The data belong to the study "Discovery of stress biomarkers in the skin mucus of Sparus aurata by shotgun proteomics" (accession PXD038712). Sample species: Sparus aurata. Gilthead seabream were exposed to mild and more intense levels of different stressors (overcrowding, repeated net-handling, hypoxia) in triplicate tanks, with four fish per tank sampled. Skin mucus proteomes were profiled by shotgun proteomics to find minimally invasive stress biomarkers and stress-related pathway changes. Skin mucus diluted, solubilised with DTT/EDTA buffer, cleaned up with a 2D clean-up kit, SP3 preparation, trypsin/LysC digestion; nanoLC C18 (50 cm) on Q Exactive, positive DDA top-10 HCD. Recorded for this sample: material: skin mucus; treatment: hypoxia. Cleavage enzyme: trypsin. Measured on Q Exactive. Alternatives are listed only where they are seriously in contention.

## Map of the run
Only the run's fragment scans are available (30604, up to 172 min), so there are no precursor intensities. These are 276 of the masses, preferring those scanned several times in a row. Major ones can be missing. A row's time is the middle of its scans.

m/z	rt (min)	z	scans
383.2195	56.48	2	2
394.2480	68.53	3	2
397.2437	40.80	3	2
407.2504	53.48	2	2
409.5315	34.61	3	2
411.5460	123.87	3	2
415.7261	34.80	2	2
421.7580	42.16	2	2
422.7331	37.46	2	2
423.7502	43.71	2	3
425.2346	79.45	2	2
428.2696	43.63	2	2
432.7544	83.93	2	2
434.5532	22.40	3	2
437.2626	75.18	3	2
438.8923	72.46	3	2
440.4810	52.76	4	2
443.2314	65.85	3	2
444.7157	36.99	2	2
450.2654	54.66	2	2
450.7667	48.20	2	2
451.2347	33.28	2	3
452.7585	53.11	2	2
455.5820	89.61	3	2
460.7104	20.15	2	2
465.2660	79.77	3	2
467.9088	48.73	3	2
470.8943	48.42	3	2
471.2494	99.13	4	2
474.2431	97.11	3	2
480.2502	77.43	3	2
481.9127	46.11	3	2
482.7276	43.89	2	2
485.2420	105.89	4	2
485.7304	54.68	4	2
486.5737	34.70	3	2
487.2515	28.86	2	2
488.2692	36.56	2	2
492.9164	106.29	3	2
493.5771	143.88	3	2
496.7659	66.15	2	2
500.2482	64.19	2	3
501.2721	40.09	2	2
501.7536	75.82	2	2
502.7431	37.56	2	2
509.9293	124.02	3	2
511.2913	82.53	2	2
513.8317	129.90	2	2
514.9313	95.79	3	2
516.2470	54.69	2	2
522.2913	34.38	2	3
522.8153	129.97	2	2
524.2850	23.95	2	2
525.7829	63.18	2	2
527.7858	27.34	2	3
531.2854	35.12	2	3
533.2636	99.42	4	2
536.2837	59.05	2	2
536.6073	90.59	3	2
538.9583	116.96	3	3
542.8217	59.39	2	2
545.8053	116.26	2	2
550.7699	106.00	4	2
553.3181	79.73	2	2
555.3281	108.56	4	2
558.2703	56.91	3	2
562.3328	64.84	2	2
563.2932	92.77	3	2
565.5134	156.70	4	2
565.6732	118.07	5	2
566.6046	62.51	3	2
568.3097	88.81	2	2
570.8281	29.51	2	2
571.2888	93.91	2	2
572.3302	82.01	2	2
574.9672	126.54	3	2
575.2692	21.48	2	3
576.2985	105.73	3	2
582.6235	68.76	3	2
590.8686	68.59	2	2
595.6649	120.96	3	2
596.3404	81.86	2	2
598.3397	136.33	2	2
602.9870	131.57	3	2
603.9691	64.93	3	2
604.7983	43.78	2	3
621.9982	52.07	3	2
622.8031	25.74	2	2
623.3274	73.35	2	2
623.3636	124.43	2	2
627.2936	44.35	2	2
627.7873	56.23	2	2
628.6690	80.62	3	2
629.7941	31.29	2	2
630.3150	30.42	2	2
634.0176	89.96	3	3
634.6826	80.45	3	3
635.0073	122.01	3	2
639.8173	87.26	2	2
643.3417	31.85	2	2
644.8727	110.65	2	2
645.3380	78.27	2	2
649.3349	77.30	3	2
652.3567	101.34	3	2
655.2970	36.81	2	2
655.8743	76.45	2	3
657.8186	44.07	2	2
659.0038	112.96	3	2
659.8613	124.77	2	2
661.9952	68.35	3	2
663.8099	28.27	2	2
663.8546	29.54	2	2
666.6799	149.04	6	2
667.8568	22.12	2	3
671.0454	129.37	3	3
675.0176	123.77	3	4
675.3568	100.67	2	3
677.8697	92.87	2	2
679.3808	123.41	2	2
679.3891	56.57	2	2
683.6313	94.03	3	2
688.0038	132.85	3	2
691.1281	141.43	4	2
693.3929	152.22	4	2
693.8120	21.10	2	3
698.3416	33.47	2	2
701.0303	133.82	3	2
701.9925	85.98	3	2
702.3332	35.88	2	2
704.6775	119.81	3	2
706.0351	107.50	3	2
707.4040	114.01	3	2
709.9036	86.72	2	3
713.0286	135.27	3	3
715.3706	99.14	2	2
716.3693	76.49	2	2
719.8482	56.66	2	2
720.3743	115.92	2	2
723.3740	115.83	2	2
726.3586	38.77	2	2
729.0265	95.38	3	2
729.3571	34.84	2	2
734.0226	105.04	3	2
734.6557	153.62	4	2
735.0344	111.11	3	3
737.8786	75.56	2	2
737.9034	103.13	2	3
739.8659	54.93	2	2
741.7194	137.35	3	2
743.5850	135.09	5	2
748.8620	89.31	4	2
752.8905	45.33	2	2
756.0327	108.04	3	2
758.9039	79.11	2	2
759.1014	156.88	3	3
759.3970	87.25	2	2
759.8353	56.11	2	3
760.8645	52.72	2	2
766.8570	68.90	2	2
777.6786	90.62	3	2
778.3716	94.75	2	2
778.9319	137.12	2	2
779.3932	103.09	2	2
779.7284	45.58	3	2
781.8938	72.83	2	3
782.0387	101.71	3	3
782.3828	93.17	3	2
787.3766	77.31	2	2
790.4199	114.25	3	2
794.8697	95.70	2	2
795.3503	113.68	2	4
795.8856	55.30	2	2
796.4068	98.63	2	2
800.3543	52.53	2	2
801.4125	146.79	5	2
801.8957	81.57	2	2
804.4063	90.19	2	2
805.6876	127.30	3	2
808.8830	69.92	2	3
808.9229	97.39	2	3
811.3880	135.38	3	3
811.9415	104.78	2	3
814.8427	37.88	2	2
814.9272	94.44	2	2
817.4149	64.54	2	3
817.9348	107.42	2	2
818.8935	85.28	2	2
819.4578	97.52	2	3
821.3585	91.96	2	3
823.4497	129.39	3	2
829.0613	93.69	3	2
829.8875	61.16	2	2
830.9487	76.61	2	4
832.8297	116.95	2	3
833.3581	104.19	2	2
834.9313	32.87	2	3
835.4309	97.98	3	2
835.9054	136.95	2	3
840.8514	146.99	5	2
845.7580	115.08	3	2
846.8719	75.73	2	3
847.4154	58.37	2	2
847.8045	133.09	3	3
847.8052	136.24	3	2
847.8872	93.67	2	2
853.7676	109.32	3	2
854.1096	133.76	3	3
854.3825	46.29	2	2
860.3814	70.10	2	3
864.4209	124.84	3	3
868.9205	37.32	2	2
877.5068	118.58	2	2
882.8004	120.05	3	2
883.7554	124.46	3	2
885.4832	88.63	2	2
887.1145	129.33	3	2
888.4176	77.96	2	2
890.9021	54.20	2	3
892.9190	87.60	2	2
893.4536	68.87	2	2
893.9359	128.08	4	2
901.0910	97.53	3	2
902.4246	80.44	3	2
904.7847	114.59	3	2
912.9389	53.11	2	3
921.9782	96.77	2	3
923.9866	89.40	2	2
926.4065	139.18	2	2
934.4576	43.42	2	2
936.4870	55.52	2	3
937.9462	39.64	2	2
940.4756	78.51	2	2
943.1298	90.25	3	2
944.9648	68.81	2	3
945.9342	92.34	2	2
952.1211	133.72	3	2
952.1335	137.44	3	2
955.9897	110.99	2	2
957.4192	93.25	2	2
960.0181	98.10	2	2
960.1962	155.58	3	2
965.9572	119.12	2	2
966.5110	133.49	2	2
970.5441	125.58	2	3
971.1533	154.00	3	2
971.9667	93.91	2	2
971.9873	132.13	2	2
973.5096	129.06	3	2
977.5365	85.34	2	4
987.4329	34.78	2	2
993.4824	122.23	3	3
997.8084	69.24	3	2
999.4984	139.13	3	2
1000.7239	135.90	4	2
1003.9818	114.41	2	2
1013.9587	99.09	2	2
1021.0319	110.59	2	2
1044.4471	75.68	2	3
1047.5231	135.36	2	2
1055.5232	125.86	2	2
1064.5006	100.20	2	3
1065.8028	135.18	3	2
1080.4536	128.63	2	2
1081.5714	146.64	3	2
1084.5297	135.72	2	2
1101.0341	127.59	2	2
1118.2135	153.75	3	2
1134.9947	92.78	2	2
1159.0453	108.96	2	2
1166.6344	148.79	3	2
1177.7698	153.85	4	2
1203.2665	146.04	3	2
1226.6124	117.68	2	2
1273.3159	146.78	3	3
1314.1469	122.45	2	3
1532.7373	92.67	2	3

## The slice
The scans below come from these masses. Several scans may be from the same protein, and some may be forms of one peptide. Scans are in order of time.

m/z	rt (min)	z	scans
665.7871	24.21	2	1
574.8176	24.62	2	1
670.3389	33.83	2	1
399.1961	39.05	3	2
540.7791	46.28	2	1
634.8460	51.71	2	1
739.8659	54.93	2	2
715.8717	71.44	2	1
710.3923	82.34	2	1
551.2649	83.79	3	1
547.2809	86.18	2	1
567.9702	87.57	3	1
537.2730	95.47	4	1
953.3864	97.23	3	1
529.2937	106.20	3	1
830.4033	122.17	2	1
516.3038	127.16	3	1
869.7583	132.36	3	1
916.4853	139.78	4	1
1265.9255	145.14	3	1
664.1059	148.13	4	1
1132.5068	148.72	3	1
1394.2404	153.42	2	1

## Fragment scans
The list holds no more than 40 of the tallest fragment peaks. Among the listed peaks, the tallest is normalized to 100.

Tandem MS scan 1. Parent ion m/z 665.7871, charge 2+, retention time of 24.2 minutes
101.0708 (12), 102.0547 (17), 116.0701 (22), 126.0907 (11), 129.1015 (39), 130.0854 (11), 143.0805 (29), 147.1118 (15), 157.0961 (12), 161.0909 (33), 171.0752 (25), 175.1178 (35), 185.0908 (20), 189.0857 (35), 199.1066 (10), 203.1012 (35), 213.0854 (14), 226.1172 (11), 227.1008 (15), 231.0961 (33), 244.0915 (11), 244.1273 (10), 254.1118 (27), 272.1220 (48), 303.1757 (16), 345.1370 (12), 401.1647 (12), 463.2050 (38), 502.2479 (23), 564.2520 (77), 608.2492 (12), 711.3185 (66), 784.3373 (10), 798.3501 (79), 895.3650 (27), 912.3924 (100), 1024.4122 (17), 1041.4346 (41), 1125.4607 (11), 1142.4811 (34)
Candidate: STTENSFTC(+57.02)QR 99%
From: Plasminogen (PLG, A0A671V3J7)
Annotation:
101.07  Imm-Q
102.05  Imm-E
161.09  a2
171.08  b2-H2O
175.12  y1
185.09  TT-H2O internal
189.09  b2
203.10  TT internal
213.09  TE-H2O internal
231.10  TE internal
244.09  EN internal
272.12  b3-H2O
303.18  y2
345.14  TEN internal
401.16  b4-H2O
463.21  y3
564.25  y4
711.32  y5
798.35  y6
895.37  y7-NH3
912.39  y7
1024.41  y8-NH3
1041.43  y8
1125.46  y9-NH3
1142.48  y9

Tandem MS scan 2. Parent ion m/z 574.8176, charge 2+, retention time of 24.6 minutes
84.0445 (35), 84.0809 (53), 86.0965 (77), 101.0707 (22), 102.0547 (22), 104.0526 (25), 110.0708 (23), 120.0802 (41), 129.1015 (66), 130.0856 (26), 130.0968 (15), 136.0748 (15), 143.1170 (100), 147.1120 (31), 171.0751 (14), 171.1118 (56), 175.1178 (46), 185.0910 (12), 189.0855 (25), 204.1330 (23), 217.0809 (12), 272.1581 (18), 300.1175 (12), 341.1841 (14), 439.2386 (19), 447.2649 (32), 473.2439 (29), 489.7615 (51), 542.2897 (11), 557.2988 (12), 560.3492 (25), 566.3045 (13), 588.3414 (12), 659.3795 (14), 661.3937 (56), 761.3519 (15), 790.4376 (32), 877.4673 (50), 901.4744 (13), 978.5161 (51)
Candidate: GITSETISGKR 99%
From: Plasminogen (PLG, A0A671V3J7)
Annotation:
84.04  Imm-E-H2O
84.08  Imm-K-NH3
86.10  Imm-L/I
102.05  Imm-E
143.12  a2
171.08  TS-H2O internal
171.11  b2
175.12  y1
189.09  TS internal
217.08  SE internal
272.16  b3
341.18  b4-H2O
439.24  y8++
447.26  y4
489.76  y9++
560.35  y5
566.30  precursor-NH3++
661.39  y6
790.44  y7
877.47  y8
978.52  y9

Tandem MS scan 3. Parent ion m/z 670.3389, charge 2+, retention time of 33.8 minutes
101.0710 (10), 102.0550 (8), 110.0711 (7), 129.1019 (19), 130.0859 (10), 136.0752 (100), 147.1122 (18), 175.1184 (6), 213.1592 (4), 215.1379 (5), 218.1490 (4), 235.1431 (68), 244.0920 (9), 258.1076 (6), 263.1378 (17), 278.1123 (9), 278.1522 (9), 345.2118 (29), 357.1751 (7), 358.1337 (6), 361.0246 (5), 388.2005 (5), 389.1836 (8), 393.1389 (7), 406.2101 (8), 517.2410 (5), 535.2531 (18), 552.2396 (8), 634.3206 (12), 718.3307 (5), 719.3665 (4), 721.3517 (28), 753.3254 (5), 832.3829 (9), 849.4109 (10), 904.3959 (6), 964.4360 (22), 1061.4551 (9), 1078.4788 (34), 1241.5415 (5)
Candidate: none found
A peptide near this m/z would explain some peaks: VYNDQSVEQMK (2+, m/z 670.81): y1 147.11, b2 263.14, y2 278.15, y3 406.21, y4 535.25, y5 634.32, y6 721.35, y7 849.41, y8 964.44, y9 1078.48, y10 1241.54

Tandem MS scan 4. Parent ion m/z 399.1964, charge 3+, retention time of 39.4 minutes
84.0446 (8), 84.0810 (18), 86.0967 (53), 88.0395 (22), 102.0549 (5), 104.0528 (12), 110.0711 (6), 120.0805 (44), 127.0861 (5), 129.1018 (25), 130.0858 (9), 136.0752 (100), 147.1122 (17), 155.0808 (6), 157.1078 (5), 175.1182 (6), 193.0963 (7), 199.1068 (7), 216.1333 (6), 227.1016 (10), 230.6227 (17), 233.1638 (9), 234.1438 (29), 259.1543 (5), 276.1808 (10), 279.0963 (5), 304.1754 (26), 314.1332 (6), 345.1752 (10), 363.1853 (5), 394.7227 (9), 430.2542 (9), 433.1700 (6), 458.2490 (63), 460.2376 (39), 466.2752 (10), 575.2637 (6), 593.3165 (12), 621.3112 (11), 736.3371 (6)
Candidate: RFPGYDPESK 99%
From: Large ribosomal subunit protein uL18 (RPL5, A0A671V307)
Annotation:
84.04  Imm-E-H2O
84.08  Imm-K-NH3
88.04  Imm-D
102.05  Imm-E
120.08  Imm-F
127.09  PG-CO internal
129.10  y1-H2O
130.09  y1-NH3
136.08  Imm-Y
147.11  y1
155.08  PG internal
199.11  PE-CO internal
216.13  y2-H2O
227.10  PE internal
230.62  y4++
234.14  y2
276.18  a2
279.10  YD internal
304.18  b2
314.13  PES internal
345.18  y3-H2O
363.19  y3
430.25  a4
433.17  PGYD internal
458.25  b4
460.24  y4
575.26  y5
593.32  a5
621.31  b5
736.34  b6

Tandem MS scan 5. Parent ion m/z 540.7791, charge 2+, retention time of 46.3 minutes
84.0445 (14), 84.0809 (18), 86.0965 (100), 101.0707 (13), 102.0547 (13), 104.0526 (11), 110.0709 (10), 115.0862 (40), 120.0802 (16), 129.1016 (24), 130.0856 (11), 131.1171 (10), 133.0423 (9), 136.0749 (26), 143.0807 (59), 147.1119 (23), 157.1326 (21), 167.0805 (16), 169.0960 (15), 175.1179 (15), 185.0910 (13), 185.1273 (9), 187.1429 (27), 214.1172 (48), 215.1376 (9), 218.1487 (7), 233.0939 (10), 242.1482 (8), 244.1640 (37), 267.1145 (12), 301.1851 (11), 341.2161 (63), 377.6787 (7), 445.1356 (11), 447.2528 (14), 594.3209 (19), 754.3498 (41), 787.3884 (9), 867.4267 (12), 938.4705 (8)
Candidate: AAALC(+57.02)FTQAK 99%
From: Phospholipase A2 (LOC115582202, A0A671U6S1)
Annotation:
84.04  Imm-Q-NH3
84.08  Imm-K-NH3
86.10  Imm-L/I
101.07  Imm-Q
115.09  a2
120.08  Imm-F
129.10  y1-H2O
130.09  y1-NH3
133.04  Imm-C(cam)
143.08  b2
147.11  y1
157.13  AL-CO internal
185.13  AL internal
214.12  b3
218.15  y2
377.68  y6++
447.25  y4
594.32  y5
754.35  y6
867.43  y7
938.47  y8

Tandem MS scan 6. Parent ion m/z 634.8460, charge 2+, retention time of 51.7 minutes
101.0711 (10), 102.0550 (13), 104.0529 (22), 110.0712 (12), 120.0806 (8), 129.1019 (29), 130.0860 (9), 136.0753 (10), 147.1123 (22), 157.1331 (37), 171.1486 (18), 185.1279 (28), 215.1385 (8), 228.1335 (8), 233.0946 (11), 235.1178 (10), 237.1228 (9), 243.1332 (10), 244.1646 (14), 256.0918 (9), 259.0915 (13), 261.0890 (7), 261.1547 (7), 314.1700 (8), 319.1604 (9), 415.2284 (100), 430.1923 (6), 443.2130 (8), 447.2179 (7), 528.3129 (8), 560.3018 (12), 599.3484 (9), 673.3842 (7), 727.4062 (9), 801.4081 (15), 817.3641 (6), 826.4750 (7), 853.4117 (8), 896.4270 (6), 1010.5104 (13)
Candidate: ALEEVQAIPGNK 99%
From: Arf-GAP with coiled-coil, ANK repeat and PH domain-containing protein (ACAP1, A0A671W8P3)
Annotation:
101.07  Imm-Q
102.06  Imm-E
129.10  y1-H2O
130.09  y1-NH3
147.11  y1
157.13  a2
185.13  b2
215.14  LE-CO internal
228.13  VQ internal
243.13  LE internal
259.09  EE internal
261.15  y2
314.17  b3
415.23  y4
443.21  b4
528.31  y5
599.35  y6
727.41  y7
826.48  y8

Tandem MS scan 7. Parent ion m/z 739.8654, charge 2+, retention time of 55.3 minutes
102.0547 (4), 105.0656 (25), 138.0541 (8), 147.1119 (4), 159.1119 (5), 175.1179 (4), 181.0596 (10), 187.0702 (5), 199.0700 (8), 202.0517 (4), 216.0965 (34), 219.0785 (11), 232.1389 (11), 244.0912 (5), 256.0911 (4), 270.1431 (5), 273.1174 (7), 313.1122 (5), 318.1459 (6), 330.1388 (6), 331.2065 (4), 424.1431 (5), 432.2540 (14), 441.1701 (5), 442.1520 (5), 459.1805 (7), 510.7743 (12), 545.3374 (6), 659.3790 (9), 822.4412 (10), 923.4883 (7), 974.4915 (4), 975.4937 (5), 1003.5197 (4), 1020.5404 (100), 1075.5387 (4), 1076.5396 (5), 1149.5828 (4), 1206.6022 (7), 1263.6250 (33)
Candidate: SQGGEPTYNITVGR 99%
From: Profilin (pfn2, A0A671Z4F9)
Annotation:
102.05  Imm-E
175.12  y1
187.07  GE internal
199.07  b2-NH3
216.10  b2
232.14  y2
244.09  GGE internal
256.09  b3-NH3
273.12  b3
313.11  b4-NH3
330.14  b4
331.21  y3
432.25  y4
441.17  b5-H2O
442.15  b5-NH3
459.18  b5
510.77  y9++
545.34  y5
659.38  y6
822.44  y7
923.49  y8
1003.52  y9-NH3
1020.54  y9
1149.58  y10
1206.60  y11
1263.63  y12

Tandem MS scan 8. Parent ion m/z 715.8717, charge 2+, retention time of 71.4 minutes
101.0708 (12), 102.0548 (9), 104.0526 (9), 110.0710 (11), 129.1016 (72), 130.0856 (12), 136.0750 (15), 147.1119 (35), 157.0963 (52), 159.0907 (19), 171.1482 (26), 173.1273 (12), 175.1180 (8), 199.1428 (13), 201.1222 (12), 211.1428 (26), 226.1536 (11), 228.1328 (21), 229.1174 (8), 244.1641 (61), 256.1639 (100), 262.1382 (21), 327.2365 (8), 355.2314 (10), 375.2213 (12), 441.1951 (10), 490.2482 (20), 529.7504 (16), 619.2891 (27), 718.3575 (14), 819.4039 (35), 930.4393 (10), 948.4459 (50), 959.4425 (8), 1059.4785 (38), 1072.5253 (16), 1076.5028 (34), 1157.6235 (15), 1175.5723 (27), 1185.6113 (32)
Candidate: GVVVQETVEDIDK 99%
From: Reticulocalbin 3, EF-hand calcium binding domain (rcn3, A0A671VCM1)
Annotation:
101.07  Imm-Q
102.05  Imm-E
129.10  a2
130.09  y1-NH3
147.11  y1
157.10  b2
171.15  VV-CO internal
173.13  TV-CO internal
199.14  VV internal
201.12  TV internal
228.13  VQ internal
229.12  VE internal
256.16  b3
262.14  y2
327.24  a4
355.23  b4
375.22  y3
490.25  y4
529.75  y9-H2O++
619.29  y5
718.36  y6
819.40  y7
930.44  y8-H2O
948.45  y8
1059.48  y9-NH3
1076.50  y9
1175.57  y10

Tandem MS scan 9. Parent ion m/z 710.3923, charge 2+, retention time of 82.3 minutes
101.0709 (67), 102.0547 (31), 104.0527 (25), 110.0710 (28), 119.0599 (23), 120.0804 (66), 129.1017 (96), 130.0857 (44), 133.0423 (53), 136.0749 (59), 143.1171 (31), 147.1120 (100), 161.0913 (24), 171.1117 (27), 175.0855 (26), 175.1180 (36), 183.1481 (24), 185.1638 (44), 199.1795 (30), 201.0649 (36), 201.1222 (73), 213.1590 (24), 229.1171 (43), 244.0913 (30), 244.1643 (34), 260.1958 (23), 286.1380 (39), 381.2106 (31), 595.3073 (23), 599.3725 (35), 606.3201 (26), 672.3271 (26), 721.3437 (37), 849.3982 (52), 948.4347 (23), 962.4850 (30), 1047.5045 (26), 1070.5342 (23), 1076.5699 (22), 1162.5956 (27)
Candidate: LVQTEYSPELLK 90%
From: RING-type E3 ubiquitin transferase (pias4a, A0A671WN21)
Annotation:
101.07  Imm-Q
102.05  Imm-E
129.10  y1-H2O
130.09  y1-NH3
136.07  Imm-Y
147.11  y1
185.16  a2
213.16  b2
260.20  y2
595.31  y10-H2O++
599.37  y5
1047.50  b9

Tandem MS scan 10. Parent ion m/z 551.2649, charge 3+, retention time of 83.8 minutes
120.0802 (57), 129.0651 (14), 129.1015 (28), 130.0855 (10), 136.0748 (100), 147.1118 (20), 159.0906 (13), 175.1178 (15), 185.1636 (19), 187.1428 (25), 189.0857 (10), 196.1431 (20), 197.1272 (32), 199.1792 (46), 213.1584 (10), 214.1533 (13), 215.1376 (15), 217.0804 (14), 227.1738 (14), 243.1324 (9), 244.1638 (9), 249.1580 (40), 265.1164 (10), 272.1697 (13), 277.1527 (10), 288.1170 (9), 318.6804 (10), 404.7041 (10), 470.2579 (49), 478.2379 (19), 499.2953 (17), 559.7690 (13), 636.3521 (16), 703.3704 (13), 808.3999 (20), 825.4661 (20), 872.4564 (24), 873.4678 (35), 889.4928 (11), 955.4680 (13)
Candidate: QIEYYFGDHNLPR 99%
From: Small RNA binding exonuclease protection factor La (SSB, A0A671YSQ5)
Annotation:
120.08  Imm-F
136.07  Imm-Y
175.12  y1
214.15  a2
272.17  y2
318.68  y5++
404.70  y7++
478.24  y8++
499.30  y4
559.77  y9++
636.35  y5
808.40  y7
955.47  y8

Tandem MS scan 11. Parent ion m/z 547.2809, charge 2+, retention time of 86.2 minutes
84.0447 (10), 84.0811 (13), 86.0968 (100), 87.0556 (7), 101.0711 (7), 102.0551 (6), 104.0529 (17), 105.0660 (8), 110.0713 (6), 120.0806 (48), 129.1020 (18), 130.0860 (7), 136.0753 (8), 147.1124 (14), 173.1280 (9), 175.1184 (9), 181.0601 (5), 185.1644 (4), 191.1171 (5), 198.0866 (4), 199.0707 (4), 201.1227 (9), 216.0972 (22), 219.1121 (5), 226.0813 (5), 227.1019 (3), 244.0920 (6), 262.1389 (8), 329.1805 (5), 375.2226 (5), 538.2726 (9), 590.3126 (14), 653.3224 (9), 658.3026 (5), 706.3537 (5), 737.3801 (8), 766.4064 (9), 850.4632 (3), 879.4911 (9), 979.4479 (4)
Candidate: QDLFSQLDK 99%
From: 3-hydroxyacyl-CoA dehydrogenase (HADH, A0A671WSK9)
Annotation:
84.04  Imm-Q-NH3
84.08  Imm-K-NH3
86.10  Imm-L/I
101.07  a1
120.08  Imm-F
129.10  y1-H2O
130.09  y1-NH3
147.11  y1
216.10  a2
226.08  b2-H2O
244.09  b2
262.14  y2
329.18  a3
375.22  y3
538.27  precursor-H2O++
590.31  y5
737.38  y6
850.46  y7

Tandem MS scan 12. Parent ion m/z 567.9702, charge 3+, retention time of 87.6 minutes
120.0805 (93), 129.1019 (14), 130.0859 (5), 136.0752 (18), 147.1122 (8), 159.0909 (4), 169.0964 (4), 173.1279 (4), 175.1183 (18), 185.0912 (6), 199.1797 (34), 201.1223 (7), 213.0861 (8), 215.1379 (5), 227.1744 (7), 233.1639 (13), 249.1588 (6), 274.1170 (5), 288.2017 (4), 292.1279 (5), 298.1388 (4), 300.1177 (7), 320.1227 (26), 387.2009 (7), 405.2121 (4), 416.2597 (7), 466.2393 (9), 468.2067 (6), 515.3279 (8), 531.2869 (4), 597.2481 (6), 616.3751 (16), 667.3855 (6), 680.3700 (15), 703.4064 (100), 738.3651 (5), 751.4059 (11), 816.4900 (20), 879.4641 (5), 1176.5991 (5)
Candidate: LIPDSPAEQALTYQR 90%
From: a variant or close relative of Glutathione S-transferase rho (LOC115578778, A0A671U177)
Annotation:
136.08  Imm-Y
175.12  y1
199.18  a2
227.17  b2
298.14  PAE internal
300.12  PDS internal
466.24  y3
468.21  PDSPA internal
597.25  PDSPAE internal
680.37  y5
751.41  y6
879.46  y7
1176.60  y10

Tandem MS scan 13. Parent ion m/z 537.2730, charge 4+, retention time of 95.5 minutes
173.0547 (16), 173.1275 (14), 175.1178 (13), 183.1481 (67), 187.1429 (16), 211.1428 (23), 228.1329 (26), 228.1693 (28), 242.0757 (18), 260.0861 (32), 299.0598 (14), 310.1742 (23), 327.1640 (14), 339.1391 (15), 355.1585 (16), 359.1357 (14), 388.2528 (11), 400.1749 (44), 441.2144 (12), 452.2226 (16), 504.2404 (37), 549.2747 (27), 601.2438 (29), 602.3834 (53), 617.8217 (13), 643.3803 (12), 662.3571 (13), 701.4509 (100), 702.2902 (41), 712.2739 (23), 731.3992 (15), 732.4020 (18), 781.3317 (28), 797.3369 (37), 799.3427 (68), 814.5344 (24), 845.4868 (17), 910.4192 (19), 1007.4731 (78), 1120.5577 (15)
Candidate: VKPISGGHIETDLPTC(+57.02)MYK 90%
From: Aminoacyl tRNA synthetase complex interacting multifunctional protein 2 (AIMP2, A0A671XE01)
Annotation:
211.14  b2-NH3
228.17  b2
310.17  y2
339.14  SGGH internal
359.14  PTC(+57.02) internal
400.17  y6++
441.21  y3
549.27  PISGGH internal
601.24  y4
617.82  b12++
702.29  y5
781.33  y6-H2O
799.34  y6

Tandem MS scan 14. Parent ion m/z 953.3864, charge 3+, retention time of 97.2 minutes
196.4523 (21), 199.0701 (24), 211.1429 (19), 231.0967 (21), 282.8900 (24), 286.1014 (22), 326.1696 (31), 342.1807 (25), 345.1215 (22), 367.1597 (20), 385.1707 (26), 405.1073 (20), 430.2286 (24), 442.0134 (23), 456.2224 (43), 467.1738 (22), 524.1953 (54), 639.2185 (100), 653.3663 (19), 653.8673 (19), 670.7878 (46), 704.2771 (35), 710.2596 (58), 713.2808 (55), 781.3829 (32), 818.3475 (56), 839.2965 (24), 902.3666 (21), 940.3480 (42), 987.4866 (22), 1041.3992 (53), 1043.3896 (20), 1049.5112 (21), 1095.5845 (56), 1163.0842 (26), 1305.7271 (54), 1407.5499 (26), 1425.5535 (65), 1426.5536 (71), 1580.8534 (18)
Candidate: YNNYGC(+57.02)YC(+57.02)GLGGAGTPVDEVDQC(+57.02)C(+57.02)K isolated at M+1 50%
From: Phospholipase A2 (LOC115582202, A0A671U6S1), if the peptide is right
Annotation:
467.17  y3
710.26  y5

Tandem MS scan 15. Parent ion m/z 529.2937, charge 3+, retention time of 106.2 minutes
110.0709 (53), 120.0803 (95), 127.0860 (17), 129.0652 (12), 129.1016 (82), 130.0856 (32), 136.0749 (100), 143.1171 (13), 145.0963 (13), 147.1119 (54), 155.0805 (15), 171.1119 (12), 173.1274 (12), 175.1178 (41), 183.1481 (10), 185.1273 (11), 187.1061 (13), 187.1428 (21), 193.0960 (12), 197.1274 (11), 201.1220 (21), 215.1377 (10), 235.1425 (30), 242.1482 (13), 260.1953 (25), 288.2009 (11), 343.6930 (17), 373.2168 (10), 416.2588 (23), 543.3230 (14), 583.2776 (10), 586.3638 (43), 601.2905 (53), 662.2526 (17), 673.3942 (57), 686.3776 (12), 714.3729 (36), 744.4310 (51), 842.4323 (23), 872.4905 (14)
Candidate: DLRDTLQASGLQLR 99%
From: Poly [ADP-ribose] polymerase (parp4, A0A671Z2W0)
Annotation:
175.12  y1
201.12  a2
288.20  y2
416.26  y3
583.28  b5-H2O
586.36  y5
601.29  b5
673.39  y6
686.38  a6
714.37  b6
744.43  y7
842.43  b7
872.49  y8

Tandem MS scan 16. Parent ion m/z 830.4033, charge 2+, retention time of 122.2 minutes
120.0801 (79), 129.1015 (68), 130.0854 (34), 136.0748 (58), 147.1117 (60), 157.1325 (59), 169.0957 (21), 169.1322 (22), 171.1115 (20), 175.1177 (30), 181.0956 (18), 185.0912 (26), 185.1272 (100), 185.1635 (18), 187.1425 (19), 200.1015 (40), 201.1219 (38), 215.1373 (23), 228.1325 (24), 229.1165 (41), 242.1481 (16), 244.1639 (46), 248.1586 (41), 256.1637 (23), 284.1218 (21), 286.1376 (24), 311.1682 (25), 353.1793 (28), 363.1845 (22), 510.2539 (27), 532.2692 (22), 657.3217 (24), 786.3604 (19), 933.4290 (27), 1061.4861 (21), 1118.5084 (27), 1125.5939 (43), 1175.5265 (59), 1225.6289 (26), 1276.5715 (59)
Candidate: ALAQTGGGAFEFFDTK 99%
From: Poly [ADP-ribose] polymerase (parp4, A0A671Z2W0)
Annotation:
120.08  Imm-F
129.10  y1-H2O
130.09  y1-NH3
147.11  y1
157.13  a2
185.13  b2
200.10  AQ internal
248.16  y2
256.16  b3
363.18  y3
510.25  y4
657.32  y5
786.36  y6
933.43  y7
1061.49  y9
1118.51  y10
1175.53  y11
1276.57  y12

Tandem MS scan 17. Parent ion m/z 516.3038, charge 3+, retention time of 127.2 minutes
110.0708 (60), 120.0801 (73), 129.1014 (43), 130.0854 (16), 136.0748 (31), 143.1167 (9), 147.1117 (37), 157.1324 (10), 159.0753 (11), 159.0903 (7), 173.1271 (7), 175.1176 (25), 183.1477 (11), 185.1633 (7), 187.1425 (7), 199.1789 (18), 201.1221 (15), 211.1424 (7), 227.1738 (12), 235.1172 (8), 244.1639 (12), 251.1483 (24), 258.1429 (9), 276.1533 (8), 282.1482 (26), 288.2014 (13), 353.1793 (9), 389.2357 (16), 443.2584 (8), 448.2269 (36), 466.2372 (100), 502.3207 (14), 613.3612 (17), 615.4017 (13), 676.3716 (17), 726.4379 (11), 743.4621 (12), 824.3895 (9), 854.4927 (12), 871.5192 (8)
Candidate: HLGSAPLQQLLLEK 99%
From: Poly [ADP-ribose] polymerase (parp4, A0A671Z2W0)
Annotation:
110.07  Imm-H
129.10  y1-H2O
130.09  y1-NH3
147.11  y1
159.08  SA internal
183.15  PL-CO internal
199.18  LL-CO internal
211.14  PL internal
227.17  LL internal
251.15  b2
258.14  y2-H2O
276.15  y2
282.15  b6++
389.24  y3
448.23  b5-H2O
466.24  b5
502.32  y4
615.40  y5
676.37  b7
726.44  y6-NH3
743.46  y6
854.49  y7-NH3
871.52  y7

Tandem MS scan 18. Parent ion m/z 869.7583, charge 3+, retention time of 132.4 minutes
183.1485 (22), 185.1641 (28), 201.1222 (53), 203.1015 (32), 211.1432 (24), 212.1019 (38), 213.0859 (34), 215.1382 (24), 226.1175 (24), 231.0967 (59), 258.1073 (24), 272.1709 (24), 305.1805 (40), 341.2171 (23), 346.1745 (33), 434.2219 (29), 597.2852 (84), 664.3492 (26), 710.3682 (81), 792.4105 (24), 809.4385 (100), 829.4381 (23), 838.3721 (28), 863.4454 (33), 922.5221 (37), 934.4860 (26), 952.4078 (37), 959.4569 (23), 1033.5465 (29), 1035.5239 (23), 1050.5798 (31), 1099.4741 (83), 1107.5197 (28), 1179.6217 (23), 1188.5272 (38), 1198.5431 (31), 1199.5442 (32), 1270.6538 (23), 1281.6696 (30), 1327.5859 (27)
Candidate: GIDSEGHAANFVETEQLVLYEGTK 99%
From: SAC1 like phosphatidylinositide phosphatase a (SACM1L, A0A671VH13)
Annotation:
203.10  ET-CO internal
213.09  ET-H2O internal
231.10  ET internal
258.11  EQ internal
305.18  y3
341.22  QLV internal
434.22  y4
597.29  y5
710.37  y6
792.41  y7-NH3
809.44  y7
838.37  b9
922.52  y8
952.41  b10
1033.55  y9-NH3
1050.58  y9
1099.47  b11
1179.62  y10
1198.54  b12
1199.54  b12 isotope
1327.59  b13

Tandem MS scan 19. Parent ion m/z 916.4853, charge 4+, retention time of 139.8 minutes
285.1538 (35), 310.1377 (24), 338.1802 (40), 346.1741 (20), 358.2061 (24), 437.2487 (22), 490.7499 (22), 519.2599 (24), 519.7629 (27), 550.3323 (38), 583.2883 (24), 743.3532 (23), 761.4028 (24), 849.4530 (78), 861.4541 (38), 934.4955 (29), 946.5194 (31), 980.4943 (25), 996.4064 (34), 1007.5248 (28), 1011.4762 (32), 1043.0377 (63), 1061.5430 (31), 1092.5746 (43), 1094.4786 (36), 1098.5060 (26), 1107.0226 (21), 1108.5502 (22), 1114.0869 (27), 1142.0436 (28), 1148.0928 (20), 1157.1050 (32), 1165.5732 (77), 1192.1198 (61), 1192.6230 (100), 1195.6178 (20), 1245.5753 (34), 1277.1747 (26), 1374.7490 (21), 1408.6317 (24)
Candidate: HVTVIGGGQMGAGIAQVAASTGHSVTLVDTNDDILKK isolated at M+2 90%
From: 3-hydroxyacyl-CoA dehydrogenase (HADH, A0A671WSK9)
Annotation:
285.15  IGGG internal
338.18  b3
437.25  b4
490.75  b10++
519.26  b11++
519.76  b11++ isotope
550.33  b5
583.29  b13++
849.45  b9
946.52  y8
980.49  b10
1007.52  y19++
1043.04  y20++
1061.54  y9
1092.57  y21++
1108.55  b12
1148.09  y22-NH3++
1165.57  b13
1192.12  y23++
1192.62  y23++ isotope
1277.17  y25++
1374.75  y12

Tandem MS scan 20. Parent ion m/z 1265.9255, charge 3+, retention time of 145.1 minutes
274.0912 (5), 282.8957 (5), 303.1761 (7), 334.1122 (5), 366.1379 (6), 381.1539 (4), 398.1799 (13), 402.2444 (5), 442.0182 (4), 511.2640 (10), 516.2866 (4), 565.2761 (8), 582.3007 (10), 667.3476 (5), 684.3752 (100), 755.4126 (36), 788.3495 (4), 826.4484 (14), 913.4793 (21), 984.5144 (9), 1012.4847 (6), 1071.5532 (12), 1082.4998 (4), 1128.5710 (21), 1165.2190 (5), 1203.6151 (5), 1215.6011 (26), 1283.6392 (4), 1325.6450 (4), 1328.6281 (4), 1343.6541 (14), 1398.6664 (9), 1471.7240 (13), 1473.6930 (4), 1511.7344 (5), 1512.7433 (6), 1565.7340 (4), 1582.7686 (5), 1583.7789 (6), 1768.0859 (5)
Candidate: NPWLAGPEFSLADIAC(+57.02)YC(+57.02)C(+57.02)VQQSGSASAAPANVQR 90%
From: Aminoacyl tRNA synthetase complex interacting multifunctional protein 2 (AIMP2, A0A671XE01)
Annotation:
303.18  y2
381.15  b3-NH3
398.18  b3
402.24  y3
511.26  b4
516.29  y4
565.28  b5-NH3
582.30  b5
667.35  y6-NH3
684.38  y6
755.41  y7
826.45  y8
913.48  y9
984.51  y10
1012.48  b9
1071.55  y11
1128.57  y12
1215.60  y13
1283.64  b12
1325.65  y14-H2O
1343.65  y14
1398.67  b13
1471.72  y15
1511.73  b14
1512.74  b14 isotope
1582.77  b15
1583.78  b15 isotope

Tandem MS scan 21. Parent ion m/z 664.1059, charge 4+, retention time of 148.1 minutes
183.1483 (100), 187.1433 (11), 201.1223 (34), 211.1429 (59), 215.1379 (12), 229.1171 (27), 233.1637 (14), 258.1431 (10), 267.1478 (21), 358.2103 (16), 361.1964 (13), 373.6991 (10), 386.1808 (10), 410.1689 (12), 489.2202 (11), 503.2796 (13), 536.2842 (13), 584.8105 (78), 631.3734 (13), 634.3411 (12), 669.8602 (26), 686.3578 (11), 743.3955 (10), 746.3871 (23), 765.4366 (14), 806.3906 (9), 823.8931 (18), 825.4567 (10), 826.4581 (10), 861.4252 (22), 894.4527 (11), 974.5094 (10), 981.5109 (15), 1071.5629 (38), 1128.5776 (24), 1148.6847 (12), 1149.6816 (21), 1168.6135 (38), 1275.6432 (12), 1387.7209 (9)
Candidate: PLFFDLALNHVAFPPLDDKVEQK 99%
From: Signal recognition particle subunit SRP68 (SRP68, A0A671YGS2)
Annotation:
183.15  a2
201.12  DL-CO internal
211.14  b2
229.12  DL internal
258.14  y2-NH3
358.21  b3
410.17  FFD internal
503.28  y4
536.28  y9++
584.81  b10++
631.37  y5
634.34  b11++
669.86  b12++
743.40  b13++
861.43  y7
974.51  y8
1071.56  y9
1168.61  b10

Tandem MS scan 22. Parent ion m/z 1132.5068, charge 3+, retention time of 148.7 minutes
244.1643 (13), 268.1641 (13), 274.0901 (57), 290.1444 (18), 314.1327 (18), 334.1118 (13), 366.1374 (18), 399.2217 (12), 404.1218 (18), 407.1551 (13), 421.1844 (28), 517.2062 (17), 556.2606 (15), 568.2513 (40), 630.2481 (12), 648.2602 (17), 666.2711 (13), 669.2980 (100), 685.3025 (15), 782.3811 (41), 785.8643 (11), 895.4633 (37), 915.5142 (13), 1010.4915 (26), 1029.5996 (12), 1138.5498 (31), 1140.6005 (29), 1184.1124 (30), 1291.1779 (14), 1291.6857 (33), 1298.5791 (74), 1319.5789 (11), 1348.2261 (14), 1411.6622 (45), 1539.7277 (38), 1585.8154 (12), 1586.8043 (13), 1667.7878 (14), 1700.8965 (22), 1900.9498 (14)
Candidate: GYGESTAPTDIEEYSQQQLC(+57.02)QDLITFMDR 99%
From: Epoxide hydrolase 2, cytoplasmic (LOC115577027, A0A671Z0Y3)
Annotation:
290.14  y2
314.13  PTD internal
404.12  C(+57.02)QD internal
407.16  b4
421.18  y3
517.21  LC(+57.02)QD internal
556.26  PTDIE internal
568.25  y4
648.26  b7-H2O
666.27  b7
669.30  y5
685.30  PTDIEE internal
782.38  y6
895.46  y7
1010.49  y8
1138.55  y9
1298.58  y10
1411.66  y11
1539.73  y12
1667.79  y13

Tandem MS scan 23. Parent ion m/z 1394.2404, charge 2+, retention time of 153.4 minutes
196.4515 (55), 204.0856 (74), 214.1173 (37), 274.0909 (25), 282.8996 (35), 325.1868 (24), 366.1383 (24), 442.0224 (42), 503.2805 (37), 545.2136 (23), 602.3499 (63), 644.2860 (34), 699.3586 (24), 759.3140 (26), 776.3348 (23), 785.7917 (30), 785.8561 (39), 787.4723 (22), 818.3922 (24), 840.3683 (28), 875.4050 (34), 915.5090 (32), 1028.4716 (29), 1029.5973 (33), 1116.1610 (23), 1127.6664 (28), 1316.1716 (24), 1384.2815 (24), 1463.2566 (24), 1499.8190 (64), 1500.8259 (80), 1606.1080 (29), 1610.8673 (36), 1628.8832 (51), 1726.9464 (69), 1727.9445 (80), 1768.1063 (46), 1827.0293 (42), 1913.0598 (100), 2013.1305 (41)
Candidate: NVSTSTDAVSVVQGSDLVIEAIVENLK 90%
From: 3-hydroxyacyl-CoA dehydrogenase (HADH, A0A671WSK9)
Annotation:
214.12  b2
503.28  y4
602.35  y5
759.31  b8-NH3
776.33  b8
875.41  b9
915.51  y8
1127.67  y10
1499.82  y14
1500.83  y14 isotope
1610.87  y15-NH3
1726.95  y16
1727.94  y16 isotope
1913.06  y18

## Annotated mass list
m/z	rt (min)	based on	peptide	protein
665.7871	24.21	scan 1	STTENSFTC(+57.02)QR	PLG
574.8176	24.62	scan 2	GITSETISGKR	PLG
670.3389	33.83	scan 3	unlabelled	-
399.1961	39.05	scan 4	RFPGYDPESK	RPL5
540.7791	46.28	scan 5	AAALC(+57.02)FTQAK	Phospholipase A2 (A0A671U6S1)
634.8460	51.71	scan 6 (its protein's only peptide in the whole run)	ALEEVQAIPGNK	ACAP1 (rests on one peptide)
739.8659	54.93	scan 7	SQGGEPTYNITVGR	pfn2
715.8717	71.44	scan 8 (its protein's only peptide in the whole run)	GVVVQETVEDIDK	rcn3 (rests on one peptide)
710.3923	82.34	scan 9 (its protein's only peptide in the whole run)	LVQTEYSPELLK	pias4a (rests on one peptide)
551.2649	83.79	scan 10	QIEYYFGDHNLPR	SSB
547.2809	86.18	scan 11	QDLFSQLDK	HADH
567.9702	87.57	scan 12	LIPDSPAEQALTYQR	a variant or close relative of Glutathione S-transferase rho (A0A671U177)
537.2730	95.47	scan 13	VKPISGGHIETDLPTC(+57.02)MYK	AIMP2
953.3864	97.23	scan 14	YNNYGC(+57.02)YC(+57.02)GLGGAGTPVDEVDQC(+57.02)C(+57.02)K isolated at M+1 (uncertain)	Phospholipase A2 (A0A671U6S1), if the peptide is right
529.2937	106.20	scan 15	DLRDTLQASGLQLR	parp4
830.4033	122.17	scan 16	ALAQTGGGAFEFFDTK	parp4
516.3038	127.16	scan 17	HLGSAPLQQLLLEK	parp4
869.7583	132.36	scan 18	GIDSEGHAANFVETEQLVLYEGTK	SACM1L
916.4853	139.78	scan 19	HVTVIGGGQMGAGIAQVAASTGHSVTLVDTNDDILKK isolated at M+2	HADH
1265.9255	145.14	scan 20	NPWLAGPEFSLADIAC(+57.02)YC(+57.02)C(+57.02)VQQSGSASAAPANVQR	AIMP2
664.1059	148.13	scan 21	PLFFDLALNHVAFPPLDDKVEQK	SRP68
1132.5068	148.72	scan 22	GYGESTAPTDIEEYSQQQLC(+57.02)QDLITFMDR	Epoxide hydrolase 2, cytoplasmic (A0A671Z0Y3)
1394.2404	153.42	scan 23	NVSTSTDAVSVVQGSDLVIEAIVENLK	HADH

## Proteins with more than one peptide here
- Scans 1 and 2: 2 peptides of Plasminogen (PLG, A0A671V3J7). These scans cover residues 201-211 and 388-398 of its 812 residues.
- Scans 11, 19 and 23: 3 peptides of 3-hydroxyacyl-CoA dehydrogenase (HADH, A0A671WSK9). These scans cover residues 24-60, 94-120 and 123-131 of its 313 residues.
- Scans 13 and 20: 2 peptides of Aminoacyl tRNA synthetase complex interacting multifunctional protein 2 (AIMP2, A0A671XE01). These scans cover residues 6-24 and 270-304 of its 323 residues.
- Scans 15, 16 and 17: 3 peptides of Poly [ADP-ribose] polymerase (parp4, A0A671Z2W0). These scans cover residues 243-256, 265-278 and 1035-1050 of its 1856 residues.